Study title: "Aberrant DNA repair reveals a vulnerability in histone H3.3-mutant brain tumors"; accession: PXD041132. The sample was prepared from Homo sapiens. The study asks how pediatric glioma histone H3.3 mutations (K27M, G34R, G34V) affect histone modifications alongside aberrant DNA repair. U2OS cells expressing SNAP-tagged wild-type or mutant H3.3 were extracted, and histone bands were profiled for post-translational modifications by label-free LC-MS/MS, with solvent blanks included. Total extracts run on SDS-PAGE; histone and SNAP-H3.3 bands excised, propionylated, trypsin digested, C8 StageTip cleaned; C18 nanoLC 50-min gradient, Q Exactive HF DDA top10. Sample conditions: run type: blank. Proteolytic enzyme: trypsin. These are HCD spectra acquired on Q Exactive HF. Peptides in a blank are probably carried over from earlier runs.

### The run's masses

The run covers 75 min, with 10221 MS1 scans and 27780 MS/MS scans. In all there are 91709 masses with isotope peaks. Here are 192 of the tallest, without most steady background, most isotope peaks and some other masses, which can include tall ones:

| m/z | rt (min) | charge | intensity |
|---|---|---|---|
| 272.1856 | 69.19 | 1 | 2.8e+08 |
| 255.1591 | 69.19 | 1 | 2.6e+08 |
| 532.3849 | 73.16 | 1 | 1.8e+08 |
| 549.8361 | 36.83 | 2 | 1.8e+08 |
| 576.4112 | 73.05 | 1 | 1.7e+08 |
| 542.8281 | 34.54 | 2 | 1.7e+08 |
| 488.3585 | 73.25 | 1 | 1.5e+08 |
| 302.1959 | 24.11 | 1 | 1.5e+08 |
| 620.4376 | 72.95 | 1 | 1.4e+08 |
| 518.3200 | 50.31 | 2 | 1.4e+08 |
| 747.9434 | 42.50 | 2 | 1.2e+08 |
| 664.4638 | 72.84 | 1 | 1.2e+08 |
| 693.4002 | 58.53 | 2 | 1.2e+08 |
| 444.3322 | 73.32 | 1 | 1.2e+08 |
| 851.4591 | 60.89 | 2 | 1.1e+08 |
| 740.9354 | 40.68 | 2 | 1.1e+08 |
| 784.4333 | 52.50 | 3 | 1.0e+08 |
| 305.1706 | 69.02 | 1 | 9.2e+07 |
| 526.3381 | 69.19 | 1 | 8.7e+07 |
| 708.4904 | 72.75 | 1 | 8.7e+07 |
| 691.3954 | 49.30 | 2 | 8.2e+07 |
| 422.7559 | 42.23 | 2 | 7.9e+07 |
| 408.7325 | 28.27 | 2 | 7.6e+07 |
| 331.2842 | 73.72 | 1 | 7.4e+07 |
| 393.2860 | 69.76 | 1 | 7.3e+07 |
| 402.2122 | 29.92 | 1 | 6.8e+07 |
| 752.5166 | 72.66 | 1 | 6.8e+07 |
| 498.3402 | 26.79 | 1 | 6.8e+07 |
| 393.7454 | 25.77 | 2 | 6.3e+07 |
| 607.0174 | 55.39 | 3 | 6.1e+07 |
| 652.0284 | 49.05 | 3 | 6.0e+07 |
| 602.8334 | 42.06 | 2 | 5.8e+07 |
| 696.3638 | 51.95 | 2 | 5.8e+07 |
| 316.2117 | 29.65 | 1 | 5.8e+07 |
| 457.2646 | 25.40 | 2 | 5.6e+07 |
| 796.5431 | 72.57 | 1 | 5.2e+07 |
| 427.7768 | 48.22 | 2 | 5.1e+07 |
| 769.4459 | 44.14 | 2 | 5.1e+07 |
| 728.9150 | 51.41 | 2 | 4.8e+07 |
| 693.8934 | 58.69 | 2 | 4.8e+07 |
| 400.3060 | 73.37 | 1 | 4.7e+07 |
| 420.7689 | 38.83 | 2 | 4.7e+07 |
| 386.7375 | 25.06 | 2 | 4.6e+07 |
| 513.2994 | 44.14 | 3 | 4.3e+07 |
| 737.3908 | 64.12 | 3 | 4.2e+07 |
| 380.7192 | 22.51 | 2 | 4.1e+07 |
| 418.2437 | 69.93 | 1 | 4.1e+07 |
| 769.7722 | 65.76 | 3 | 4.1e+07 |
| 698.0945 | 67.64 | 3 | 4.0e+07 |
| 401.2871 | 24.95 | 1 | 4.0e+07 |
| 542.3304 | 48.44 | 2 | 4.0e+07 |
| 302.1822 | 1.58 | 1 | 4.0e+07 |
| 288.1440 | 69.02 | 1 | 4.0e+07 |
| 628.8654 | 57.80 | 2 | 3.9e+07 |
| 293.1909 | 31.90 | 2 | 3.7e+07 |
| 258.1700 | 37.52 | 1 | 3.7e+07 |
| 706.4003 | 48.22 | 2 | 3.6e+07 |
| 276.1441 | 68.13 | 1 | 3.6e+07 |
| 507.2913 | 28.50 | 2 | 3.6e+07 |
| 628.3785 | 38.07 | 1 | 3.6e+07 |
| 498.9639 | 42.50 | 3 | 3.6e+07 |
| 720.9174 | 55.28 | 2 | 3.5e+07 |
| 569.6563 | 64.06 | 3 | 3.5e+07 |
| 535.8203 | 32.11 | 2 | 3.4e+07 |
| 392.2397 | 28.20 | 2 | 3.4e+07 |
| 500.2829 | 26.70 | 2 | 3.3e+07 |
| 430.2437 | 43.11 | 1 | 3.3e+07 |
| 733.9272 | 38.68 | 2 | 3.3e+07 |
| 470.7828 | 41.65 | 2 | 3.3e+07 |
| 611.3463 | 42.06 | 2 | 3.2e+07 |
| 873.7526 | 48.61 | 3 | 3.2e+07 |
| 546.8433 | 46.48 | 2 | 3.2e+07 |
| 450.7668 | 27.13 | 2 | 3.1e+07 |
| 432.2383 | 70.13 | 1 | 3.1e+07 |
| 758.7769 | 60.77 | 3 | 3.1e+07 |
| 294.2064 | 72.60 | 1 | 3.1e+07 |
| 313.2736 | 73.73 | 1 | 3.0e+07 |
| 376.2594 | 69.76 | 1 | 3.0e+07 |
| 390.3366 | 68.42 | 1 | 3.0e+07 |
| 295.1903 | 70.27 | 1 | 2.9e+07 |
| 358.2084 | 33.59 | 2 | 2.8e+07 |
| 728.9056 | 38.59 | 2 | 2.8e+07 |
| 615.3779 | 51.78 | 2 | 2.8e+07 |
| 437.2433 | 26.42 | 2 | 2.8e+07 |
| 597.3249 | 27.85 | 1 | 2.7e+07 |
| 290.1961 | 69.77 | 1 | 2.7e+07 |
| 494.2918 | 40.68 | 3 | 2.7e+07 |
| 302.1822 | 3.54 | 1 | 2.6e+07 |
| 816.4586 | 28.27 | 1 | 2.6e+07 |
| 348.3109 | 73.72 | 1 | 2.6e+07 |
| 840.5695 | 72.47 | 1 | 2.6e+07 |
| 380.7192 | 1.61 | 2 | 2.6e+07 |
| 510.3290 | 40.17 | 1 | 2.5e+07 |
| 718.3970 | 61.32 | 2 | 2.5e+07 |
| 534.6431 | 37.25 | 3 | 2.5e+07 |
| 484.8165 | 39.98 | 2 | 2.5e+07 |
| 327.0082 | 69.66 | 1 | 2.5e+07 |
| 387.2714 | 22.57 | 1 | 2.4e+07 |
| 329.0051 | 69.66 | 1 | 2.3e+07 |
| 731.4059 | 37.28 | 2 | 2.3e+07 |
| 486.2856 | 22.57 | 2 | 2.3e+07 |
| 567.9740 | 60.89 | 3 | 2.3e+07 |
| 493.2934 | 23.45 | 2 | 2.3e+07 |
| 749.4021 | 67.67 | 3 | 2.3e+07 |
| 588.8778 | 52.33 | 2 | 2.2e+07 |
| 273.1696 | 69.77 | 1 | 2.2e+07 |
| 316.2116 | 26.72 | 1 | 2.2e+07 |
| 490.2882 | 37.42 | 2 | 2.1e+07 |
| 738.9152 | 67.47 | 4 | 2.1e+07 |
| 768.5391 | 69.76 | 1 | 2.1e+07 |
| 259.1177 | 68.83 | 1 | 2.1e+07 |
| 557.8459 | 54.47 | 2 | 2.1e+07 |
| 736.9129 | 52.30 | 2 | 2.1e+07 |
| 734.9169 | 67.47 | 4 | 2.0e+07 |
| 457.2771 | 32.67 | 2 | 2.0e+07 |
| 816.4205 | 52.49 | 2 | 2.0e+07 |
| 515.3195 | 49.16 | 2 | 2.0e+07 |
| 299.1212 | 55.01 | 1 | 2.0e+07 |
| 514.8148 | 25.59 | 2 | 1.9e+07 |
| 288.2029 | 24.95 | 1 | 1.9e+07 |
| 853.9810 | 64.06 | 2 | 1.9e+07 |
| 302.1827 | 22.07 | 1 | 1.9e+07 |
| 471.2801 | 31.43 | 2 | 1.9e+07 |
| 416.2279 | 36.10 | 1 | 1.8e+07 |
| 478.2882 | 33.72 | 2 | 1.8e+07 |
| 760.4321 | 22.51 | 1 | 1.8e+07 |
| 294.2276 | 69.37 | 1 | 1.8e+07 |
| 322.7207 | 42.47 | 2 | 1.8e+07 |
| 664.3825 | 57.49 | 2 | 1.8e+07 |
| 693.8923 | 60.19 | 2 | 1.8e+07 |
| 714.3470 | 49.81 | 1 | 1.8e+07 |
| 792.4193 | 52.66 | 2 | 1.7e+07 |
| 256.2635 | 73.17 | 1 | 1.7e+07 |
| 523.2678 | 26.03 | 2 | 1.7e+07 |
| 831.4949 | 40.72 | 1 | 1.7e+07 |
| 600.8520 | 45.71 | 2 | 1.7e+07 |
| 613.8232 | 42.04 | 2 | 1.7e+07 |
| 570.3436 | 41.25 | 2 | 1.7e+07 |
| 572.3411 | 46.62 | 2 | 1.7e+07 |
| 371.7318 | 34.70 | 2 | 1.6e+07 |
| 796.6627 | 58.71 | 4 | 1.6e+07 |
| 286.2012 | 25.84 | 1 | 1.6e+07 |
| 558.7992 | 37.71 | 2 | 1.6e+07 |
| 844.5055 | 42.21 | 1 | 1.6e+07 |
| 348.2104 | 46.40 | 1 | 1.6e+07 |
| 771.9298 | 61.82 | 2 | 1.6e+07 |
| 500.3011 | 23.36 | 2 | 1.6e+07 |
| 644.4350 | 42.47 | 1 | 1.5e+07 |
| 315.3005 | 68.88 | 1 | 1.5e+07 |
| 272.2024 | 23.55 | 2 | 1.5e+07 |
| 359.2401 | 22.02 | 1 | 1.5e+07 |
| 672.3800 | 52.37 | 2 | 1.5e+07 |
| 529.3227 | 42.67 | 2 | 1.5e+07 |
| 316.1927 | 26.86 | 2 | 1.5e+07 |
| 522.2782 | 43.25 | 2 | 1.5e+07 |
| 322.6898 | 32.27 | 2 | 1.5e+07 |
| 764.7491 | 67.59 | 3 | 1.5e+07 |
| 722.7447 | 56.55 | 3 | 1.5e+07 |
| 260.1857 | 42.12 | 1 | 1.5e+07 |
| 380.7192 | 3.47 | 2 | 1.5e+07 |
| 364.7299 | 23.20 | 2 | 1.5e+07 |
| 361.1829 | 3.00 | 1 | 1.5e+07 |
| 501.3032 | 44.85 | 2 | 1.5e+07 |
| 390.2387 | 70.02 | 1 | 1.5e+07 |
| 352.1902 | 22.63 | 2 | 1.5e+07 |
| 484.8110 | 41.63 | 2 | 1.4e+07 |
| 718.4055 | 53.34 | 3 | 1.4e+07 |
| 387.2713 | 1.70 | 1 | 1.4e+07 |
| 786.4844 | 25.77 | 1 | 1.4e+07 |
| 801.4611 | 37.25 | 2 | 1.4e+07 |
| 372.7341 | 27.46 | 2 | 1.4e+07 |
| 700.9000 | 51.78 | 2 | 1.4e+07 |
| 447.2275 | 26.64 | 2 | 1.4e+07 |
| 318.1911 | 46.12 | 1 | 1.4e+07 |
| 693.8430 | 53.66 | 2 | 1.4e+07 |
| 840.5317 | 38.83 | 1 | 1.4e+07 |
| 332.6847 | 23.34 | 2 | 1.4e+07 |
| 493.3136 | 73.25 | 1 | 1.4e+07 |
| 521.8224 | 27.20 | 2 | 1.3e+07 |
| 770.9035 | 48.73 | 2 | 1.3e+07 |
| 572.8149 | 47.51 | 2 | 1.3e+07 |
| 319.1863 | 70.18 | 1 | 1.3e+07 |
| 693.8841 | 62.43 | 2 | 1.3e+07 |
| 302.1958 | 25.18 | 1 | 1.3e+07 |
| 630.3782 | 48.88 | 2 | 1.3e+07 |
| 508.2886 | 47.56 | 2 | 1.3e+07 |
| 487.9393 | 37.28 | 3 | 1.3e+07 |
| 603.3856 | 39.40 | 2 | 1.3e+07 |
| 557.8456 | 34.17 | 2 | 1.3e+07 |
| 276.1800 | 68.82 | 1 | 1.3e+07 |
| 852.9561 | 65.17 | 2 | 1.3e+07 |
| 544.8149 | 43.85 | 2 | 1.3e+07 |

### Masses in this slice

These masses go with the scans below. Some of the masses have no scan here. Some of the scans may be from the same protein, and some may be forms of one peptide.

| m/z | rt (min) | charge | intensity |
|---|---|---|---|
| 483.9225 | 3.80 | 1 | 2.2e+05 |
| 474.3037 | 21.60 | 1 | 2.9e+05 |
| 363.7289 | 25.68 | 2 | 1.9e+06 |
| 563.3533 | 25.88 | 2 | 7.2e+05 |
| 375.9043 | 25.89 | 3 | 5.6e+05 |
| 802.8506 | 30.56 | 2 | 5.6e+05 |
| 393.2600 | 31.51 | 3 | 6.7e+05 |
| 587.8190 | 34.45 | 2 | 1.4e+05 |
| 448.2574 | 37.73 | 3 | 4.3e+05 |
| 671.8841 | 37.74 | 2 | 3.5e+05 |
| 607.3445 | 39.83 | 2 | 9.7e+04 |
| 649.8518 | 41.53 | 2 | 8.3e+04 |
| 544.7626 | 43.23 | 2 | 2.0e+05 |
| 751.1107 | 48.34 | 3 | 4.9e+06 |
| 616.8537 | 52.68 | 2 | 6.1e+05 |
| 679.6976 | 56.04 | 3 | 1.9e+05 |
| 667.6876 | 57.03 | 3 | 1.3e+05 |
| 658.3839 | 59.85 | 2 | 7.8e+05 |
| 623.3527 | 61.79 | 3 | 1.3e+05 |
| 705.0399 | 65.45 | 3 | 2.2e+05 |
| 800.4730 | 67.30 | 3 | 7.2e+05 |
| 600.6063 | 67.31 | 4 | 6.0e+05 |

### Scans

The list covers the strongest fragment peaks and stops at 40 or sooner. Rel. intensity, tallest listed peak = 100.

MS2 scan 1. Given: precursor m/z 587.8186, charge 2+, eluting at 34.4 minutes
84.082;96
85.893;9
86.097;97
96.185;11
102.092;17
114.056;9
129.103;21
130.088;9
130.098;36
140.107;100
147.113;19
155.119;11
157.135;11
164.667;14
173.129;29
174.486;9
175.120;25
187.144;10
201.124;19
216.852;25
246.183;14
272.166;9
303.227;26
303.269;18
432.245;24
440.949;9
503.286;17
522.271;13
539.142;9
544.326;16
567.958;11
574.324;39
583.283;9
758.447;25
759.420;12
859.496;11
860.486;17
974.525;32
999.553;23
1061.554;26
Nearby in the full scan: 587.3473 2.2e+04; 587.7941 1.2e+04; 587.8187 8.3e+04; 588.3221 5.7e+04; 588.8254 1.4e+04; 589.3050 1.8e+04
Potential peptides:
1. LSDTK(prop)AAGEVK: 0.90
Peak identities:
84.082 → immonium K-17
86.097 → immonium L/I
129.103 → y1-18
130.088 → y1-17
147.113 → y1
173.129 → a2
201.124 → b2
246.183 → y2
432.245 → y4
503.286 → y5
522.271 → y10-18(2+)
574.324 → y6
758.447 → y7
859.496 → y8
974.525 → y9
1061.554 → y10

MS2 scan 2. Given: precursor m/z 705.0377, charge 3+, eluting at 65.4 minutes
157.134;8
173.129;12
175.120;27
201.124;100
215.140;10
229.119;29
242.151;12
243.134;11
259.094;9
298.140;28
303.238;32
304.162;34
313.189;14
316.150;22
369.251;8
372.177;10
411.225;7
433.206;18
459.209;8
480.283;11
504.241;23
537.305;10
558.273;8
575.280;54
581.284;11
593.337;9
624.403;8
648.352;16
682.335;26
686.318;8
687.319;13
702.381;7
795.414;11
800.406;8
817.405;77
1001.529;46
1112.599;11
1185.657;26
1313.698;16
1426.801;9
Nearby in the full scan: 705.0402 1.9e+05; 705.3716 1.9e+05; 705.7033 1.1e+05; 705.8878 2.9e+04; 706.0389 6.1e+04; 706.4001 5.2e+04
Potential peptides:
1. DLSLEEIQK(prop)K(prop)LEAAEER: 0.90
Peak identities:
175.120 → y1
201.124 → a2
215.140 → internal LE-28
229.119 → b2
242.151 → internal IQ
243.134 → internal LE
259.094 → internal EE
298.140 → b3-18
304.162 → y2
313.189 → internal QK(prop)
316.150 → b3
369.251 → internal K(prop)K(prop)
372.177 → internal LEE
411.225 → b4-18
433.206 → y3
459.209 → internal SLEE
504.241 → y4
558.273 → b5
575.280 → y5
593.337 → y9(2+)
648.352 → y10-18(2+)
686.318 → y6-18
687.319 → b6
800.406 → b7
817.405 → y7
1001.529 → y8
1112.599 → b9
1185.657 → y9
1313.698 → y10
1426.801 → y11

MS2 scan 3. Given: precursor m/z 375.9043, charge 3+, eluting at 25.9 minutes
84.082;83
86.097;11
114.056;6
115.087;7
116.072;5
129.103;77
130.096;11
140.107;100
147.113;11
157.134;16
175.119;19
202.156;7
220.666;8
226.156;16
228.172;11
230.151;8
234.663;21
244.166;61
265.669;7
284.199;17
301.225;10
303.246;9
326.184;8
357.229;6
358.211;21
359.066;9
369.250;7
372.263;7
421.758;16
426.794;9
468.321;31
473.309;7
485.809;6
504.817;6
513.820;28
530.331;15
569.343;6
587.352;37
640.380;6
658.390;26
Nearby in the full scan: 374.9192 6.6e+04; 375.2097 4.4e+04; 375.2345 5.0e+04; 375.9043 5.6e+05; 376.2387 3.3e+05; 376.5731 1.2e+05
Potential peptides:
1. VK(prop)K(prop)AGGTKPK: 0.90
Peak identities:
84.082 → immonium K-17
129.103 → y1-18
147.113 → y1
226.156 → y2-18
234.663 → b3(2+)
244.166 → y2
265.669 → y5(2+)
284.199 → b2
372.263 → y3
421.758 → y8(2+)
468.321 → b3
473.309 → y4
504.817 → y9-18(2+)
513.820 → y9(2+)
530.331 → y5
569.343 → y6-18
587.352 → y6
640.380 → y7-18
658.390 → y7

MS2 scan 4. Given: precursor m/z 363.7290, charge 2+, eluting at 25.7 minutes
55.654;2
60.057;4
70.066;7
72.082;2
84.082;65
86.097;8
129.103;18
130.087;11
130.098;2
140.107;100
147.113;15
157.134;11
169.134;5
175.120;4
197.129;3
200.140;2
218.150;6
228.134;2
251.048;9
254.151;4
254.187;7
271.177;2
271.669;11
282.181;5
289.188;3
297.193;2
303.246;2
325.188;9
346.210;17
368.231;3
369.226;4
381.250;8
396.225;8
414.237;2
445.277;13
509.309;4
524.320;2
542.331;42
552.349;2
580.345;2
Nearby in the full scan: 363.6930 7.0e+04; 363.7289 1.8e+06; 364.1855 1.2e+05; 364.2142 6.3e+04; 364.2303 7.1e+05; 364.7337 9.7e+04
Potential peptides:
1. K(prop)PVGAAK: 0.75
2. (prop)-KPVGAAK: 0.15
Peak identities, taking the likeliest candidate:
70.066 → immonium P
72.082 → immonium V
84.082 → immonium K-17
129.103 → y1-18
130.087 → y1-17
147.113 → y1
157.134 → a1
200.140 → y2-18
218.150 → y2
228.134 → internal VGA
254.151 → internal PVG
254.187 → a2
271.177 → y3-18
271.669 → y6(2+)
282.181 → b2
289.188 → y3
325.188 → internal PVGA
346.210 → y4
381.250 → b3
396.225 → internal PVGAA
445.277 → y5
509.309 → b5
542.331 → y6
552.349 → a6
580.345 → b6

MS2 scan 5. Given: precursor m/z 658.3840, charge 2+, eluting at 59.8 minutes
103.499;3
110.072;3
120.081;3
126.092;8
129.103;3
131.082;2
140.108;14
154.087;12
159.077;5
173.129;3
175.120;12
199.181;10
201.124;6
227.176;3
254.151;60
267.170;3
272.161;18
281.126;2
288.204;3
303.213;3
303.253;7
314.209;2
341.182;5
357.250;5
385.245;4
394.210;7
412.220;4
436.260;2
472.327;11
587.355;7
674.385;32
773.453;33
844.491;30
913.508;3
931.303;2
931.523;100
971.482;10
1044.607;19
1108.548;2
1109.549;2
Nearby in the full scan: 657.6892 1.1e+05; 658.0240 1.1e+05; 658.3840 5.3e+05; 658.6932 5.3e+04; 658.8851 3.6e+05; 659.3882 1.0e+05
Potential peptides:
1. ASLISAVSDK(prop)LR: 0.90
Peak identities:
131.082 → a2
159.077 → b2
173.129 → internal SL-28
175.120 → y1
199.181 → internal LI-28
201.124 → internal SL
227.176 → internal LI
254.151 → b3-18
272.161 → b3
288.204 → y2
314.209 → internal SLI
357.250 → a4
385.245 → b4
472.327 → y3
587.355 → y4
674.385 → y5
773.453 → y6
844.491 → y7
913.508 → y8-18
931.523 → y8
1044.607 → y9

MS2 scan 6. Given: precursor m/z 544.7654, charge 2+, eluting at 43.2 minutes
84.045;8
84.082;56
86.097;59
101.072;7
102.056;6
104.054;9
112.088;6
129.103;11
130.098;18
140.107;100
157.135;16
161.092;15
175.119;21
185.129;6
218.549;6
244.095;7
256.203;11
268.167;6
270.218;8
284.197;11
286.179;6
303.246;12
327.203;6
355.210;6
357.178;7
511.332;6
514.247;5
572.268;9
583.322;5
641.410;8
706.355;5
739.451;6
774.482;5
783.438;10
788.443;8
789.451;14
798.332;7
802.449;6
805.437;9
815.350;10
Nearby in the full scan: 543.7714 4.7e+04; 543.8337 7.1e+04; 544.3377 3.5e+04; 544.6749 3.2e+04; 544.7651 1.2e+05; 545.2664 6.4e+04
Potential peptides:
1. SQENIDQLAA: 0.90
Peak identities:
84.045 → immonium E-18
86.097 → immonium L/I
101.072 → immonium Q
102.056 → immonium E
161.092 → y2
572.268 → b5
798.332 → b7-17
815.350 → b7

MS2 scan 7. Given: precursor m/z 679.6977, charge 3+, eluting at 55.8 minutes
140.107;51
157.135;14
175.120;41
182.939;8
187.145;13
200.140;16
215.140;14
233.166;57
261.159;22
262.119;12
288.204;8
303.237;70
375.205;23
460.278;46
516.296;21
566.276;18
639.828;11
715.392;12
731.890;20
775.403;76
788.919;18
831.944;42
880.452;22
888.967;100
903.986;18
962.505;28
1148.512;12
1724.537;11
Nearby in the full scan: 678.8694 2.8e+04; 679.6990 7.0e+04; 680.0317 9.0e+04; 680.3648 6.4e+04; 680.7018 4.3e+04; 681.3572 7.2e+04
Potential peptides:
1. LFNLSK(prop)EDDVRQYVVR: 0.90
Peak identities:
175.120 → y1
233.166 → a2
261.159 → b2
262.119 → internal FN
375.205 → b3
460.278 → y7(2+)
639.828 → y10(2+)
731.890 → y11(2+)
775.403 → y12(2+)
831.944 → y13(2+)
880.452 → y14-17(2+)
888.967 → y14(2+)
962.505 → y15(2+)

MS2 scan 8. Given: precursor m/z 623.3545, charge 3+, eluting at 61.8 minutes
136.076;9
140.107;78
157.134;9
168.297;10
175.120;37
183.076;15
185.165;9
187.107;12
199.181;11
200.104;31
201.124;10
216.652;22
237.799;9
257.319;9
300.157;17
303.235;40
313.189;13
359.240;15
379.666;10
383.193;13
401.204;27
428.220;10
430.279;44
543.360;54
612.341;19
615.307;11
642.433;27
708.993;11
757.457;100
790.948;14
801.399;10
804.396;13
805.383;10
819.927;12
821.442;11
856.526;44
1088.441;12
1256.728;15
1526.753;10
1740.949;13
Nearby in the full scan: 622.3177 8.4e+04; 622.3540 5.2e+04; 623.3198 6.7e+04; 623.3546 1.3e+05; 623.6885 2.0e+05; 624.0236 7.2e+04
Potential peptides:
1. AQLDAISEK(prop)VDVIAK(prop)R: 0.90
Peak identities:
175.120 → y1
183.076 → b2-17
200.104 → b2
201.124 → internal IS
300.157 → internal LDA
313.189 → b3
359.240 → y2
383.193 → internal SEK(prop)-18
401.204 → internal SEK(prop)
428.220 → b4
430.279 → y3
543.360 → y4
612.341 → b6
642.433 → y5
757.457 → y6
856.526 → y7
1256.728 → y10

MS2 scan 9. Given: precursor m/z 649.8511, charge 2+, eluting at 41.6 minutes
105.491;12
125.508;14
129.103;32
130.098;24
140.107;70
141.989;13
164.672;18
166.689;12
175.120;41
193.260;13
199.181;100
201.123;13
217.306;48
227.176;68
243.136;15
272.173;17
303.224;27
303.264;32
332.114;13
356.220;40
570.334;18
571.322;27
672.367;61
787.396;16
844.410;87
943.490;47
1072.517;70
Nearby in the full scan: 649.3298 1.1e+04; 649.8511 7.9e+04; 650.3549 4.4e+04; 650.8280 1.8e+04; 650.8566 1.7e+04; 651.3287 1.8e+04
Potential peptides:
1. IIEVGDTPK(prop)DR: 0.90
Peak identities:
175.120 → y1
199.181 → a2
227.176 → b2
243.136 → internal IE
356.220 → b3
571.322 → y4
672.367 → y5
787.396 → y6
844.410 → y7
943.490 → y8
1072.517 → y9

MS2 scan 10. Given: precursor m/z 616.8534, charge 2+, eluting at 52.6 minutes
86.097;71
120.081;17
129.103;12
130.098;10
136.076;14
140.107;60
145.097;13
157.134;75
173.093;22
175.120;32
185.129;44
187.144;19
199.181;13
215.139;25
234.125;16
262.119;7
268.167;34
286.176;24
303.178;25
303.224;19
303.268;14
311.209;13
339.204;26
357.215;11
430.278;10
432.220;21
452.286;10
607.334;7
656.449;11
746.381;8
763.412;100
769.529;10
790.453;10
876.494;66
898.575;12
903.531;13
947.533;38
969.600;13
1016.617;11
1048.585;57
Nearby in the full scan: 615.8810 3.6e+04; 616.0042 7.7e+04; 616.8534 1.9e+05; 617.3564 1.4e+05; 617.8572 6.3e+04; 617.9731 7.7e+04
Potential peptides:
1. ALTALFK(prop)EQR: 0.90
Peak identities:
86.097 → immonium L/I
120.081 → immonium F
145.097 → internal TA-28
157.134 → a2
173.093 → internal TA
175.120 → y1
185.129 → b2
187.144 → internal LT-28
215.139 → internal LT
268.167 → b3-18
286.176 → b3
303.178 → y2
339.204 → b4-18
357.215 → b4
432.220 → y3
452.286 → b5-18
746.381 → y5-17
763.412 → y5
876.494 → y6
947.533 → y7
1048.585 → y8

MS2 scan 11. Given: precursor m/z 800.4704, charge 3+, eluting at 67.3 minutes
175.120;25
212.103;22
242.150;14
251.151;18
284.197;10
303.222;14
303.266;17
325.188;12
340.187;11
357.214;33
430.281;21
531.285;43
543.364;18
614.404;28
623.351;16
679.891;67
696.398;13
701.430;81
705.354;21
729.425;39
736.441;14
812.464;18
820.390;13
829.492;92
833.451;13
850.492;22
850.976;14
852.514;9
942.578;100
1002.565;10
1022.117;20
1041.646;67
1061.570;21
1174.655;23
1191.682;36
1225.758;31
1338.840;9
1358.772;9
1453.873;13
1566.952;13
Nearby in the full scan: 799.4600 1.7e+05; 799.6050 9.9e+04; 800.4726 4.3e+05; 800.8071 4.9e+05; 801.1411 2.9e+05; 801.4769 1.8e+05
Potential peptides:
1. KLDPELHLDIK(prop)VLQSALAAIR: 0.90
Peak identities:
175.120 → y1
242.150 → internal LQ
251.151 → internal LH
284.197 → internal K(prop)V
340.187 → b3-17
357.214 → b3
430.281 → y4
531.285 → b9(2+)
543.364 → y5
614.404 → y6
679.891 → b11(2+)
696.398 → b6
701.430 → y7
729.425 → b12(2+)
812.464 → y8-17
829.492 → y8
833.451 → b7
852.514 → y15(2+)
942.578 → y9
1022.117 → y18(2+)
1041.646 → y10
1061.570 → b9
1174.655 → b10
1225.758 → y11
1338.840 → y12
1358.772 → b11
1453.873 → y13
1566.952 → y14

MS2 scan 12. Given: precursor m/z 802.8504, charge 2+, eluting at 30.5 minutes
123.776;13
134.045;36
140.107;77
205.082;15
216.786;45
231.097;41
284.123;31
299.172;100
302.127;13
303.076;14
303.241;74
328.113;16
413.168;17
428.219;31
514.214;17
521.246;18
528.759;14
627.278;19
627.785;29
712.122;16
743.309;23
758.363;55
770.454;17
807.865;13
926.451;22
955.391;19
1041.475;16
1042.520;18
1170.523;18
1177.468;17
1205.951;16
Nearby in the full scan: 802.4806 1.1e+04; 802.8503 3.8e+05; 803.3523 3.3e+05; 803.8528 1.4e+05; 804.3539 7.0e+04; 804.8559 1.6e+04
Potential peptides:
1. NK(prop)ESKDPADETEAD: 0.85
Peak identities:
134.045 → y1
205.082 → y2
231.097 → internal ET
284.123 → internal DPA
299.172 → b2
413.168 → internal PADE
428.219 → b3
514.214 → internal PADET
521.246 → b9(2+)
627.278 → b11-18(2+)
627.785 → b11-17(2+)
758.363 → b6
926.451 → b8
1041.475 → b9
1170.523 → b10
1177.468 → y11

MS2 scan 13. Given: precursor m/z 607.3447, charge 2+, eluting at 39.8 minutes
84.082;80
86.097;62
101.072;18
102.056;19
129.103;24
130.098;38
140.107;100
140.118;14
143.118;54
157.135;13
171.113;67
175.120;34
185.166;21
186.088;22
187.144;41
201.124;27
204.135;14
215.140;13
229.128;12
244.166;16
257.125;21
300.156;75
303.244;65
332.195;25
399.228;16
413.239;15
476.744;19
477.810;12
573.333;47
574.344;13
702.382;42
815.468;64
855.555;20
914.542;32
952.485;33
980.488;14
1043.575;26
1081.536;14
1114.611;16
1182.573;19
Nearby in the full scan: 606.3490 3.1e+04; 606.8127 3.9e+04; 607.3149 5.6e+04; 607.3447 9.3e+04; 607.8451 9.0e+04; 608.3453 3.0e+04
Potential peptides:
1. VAEVLEGK(prop)GAGK: 0.90
Peak identities:
84.082 → immonium K-17
86.097 → immonium L/I
102.056 → immonium E
129.103 → y1-18
143.118 → a2
171.113 → b2
186.088 → internal GAG
204.135 → y2
300.156 → b3
332.195 → y4
399.228 → b4
413.239 → internal AEVL
573.333 → y6
702.382 → y7
815.468 → y8
914.542 → y9
1043.575 → y10
1114.611 → y11

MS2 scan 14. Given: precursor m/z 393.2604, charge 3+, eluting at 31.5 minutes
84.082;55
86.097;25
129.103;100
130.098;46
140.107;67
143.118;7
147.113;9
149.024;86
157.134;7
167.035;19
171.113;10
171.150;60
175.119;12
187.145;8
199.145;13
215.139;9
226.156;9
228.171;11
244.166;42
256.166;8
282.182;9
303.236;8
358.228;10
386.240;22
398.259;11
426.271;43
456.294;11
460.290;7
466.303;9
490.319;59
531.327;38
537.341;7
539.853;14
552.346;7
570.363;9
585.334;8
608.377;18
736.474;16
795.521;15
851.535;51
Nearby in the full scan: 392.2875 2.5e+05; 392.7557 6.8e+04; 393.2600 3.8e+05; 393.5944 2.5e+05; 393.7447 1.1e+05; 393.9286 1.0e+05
Potential peptides:
1. VVKPK(prop)K(prop)AAPK: 0.75
2. VVK(prop)PKK(prop)AAPK: 0.10
Peak identities, taking the likeliest candidate:
84.082 → immonium K-17
129.103 → y1-18
147.113 → y1
171.150 → a2
199.145 → b2
226.156 → y2-18
244.166 → y2
386.240 → y4
426.271 → y7(2+)
466.303 → internal PK(prop)K(prop)
490.319 → y8(2+)
537.341 → internal PK(prop)K(prop)A
539.853 → y9(2+)
570.363 → y5
608.377 → internal PK(prop)K(prop)AA
851.535 → y7

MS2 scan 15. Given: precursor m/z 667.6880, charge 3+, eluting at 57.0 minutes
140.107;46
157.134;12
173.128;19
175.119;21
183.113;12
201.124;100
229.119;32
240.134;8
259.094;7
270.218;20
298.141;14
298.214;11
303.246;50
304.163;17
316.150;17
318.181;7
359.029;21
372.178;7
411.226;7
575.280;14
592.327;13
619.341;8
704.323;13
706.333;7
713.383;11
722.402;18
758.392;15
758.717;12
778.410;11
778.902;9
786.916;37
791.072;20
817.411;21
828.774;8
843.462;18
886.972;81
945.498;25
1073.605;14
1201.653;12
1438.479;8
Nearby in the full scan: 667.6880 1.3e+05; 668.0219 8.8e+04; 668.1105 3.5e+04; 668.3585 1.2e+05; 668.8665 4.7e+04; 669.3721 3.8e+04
Against scan 2, the neutral mass is about 112.05 Da lighter. Shared peaks include scan 2's b2, b3, y1, y2, y5 and y7. Moved by the same mass: scan 2's y9 to 1073.605, y10 to 1201.653.
Potential peptides:
1. DLSLEEIQKKLEAAEER: 0.99
Peak identities:
175.119 → y1
201.124 → a2
229.119 → b2
259.094 → internal EE
298.141 → b3-18
304.163 → y2
316.150 → b3
372.178 → internal LEE
411.226 → b4-18
575.280 → y5
592.327 → y10-18(2+)
704.323 → y6
713.383 → y12-18(2+)
722.402 → y12(2+)
778.410 → y13-17(2+)
786.916 → y13(2+)
817.411 → y7
843.462 → y14(2+)
886.972 → y15(2+)
945.498 → y8
1073.605 → y9
1201.653 → y10

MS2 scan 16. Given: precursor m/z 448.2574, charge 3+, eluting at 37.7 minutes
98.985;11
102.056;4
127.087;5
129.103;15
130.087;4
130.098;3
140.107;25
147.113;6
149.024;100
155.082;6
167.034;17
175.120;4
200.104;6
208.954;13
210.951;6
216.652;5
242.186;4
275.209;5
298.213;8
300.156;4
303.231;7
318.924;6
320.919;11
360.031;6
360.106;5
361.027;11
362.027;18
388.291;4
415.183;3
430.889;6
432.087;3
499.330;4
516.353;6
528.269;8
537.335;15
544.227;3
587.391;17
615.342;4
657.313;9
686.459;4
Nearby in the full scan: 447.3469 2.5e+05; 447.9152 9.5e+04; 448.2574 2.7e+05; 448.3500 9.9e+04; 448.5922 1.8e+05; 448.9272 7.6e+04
Potential peptides:
1. LK(prop)DDEVAQLKK: 0.85
Peak identities:
102.056 → immonium E
129.103 → y1-18
130.087 → y1-17
147.113 → y1
275.209 → y2
298.213 → b2
388.291 → y3
499.330 → y4-17
516.353 → y4
528.269 → b4
587.391 → y5
615.342 → y10(2+)
657.313 → b5
686.459 → y6

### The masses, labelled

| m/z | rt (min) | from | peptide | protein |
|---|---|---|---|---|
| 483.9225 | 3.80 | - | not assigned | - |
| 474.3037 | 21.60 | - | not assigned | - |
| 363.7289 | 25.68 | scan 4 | K(prop)PVGAAK (site uncertain) | H1-2 |
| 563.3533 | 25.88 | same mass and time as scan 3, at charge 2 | VK(prop)K(prop)AGGTKPK | H1-2 |
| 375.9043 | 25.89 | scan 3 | VK(prop)K(prop)AGGTKPK | H1-2 |
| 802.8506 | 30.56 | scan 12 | NK(prop)ESKDPADETEAD | STMN1 |
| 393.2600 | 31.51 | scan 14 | VVKPK(prop)K(prop)AAPK (site uncertain) | H1-2 |
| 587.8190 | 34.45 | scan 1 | LSDTK(prop)AAGEVK | PELO |
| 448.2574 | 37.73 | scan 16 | LK(prop)DDEVAQLKK | LDHB |
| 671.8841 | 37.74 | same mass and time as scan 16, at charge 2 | LK(prop)DDEVAQLKK | LDHB |
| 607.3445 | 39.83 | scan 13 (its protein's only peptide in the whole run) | VAEVLEGK(prop)GAGK | AARSD1 (rests on one peptide) |
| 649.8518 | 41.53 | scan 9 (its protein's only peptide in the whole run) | IIEVGDTPK(prop)DR | SEC61A1 (or a close relative) (rests on one peptide) |
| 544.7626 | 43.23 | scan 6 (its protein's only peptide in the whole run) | SQENIDQLAA | HPF1 (rests on one peptide) |
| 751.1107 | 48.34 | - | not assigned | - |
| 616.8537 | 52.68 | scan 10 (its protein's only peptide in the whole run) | ALTALFK(prop)EQR | ATXN10 (rests on one peptide) |
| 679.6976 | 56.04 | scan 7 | LFNLSK(prop)EDDVRQYVVR | RPS6 |
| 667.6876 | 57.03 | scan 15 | DLSLEEIQKKLEAAEER | STMN1 (or a close relative) |
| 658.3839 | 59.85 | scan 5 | ASLISAVSDK(prop)LR | TSG101 |
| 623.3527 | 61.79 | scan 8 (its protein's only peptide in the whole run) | AQLDAISEK(prop)VDVIAK(prop)R | EARS2 (rests on one peptide) |
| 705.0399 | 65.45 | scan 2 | DLSLEEIQK(prop)K(prop)LEAAEER | STMN1 (or a close relative) |
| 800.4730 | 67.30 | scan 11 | KLDPELHLDIK(prop)VLQSALAAIR | ILF2 |
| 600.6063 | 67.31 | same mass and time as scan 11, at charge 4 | KLDPELHLDIK(prop)VLQSALAAIR | ILF2 |

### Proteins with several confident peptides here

- Scans 2, 12 and 15: 2 peptides of Stathmin (STMN1, P16949). These scans cover residues 44-60 and 136-149 of its 149 residues. 1 of the peptides could also come from a close relative.
- Scans 3, 4 and 14: 3 peptides of Histone H1.2 (H1-2, P16403). These scans cover residues 120-136 and 202-211 of its 213 residues.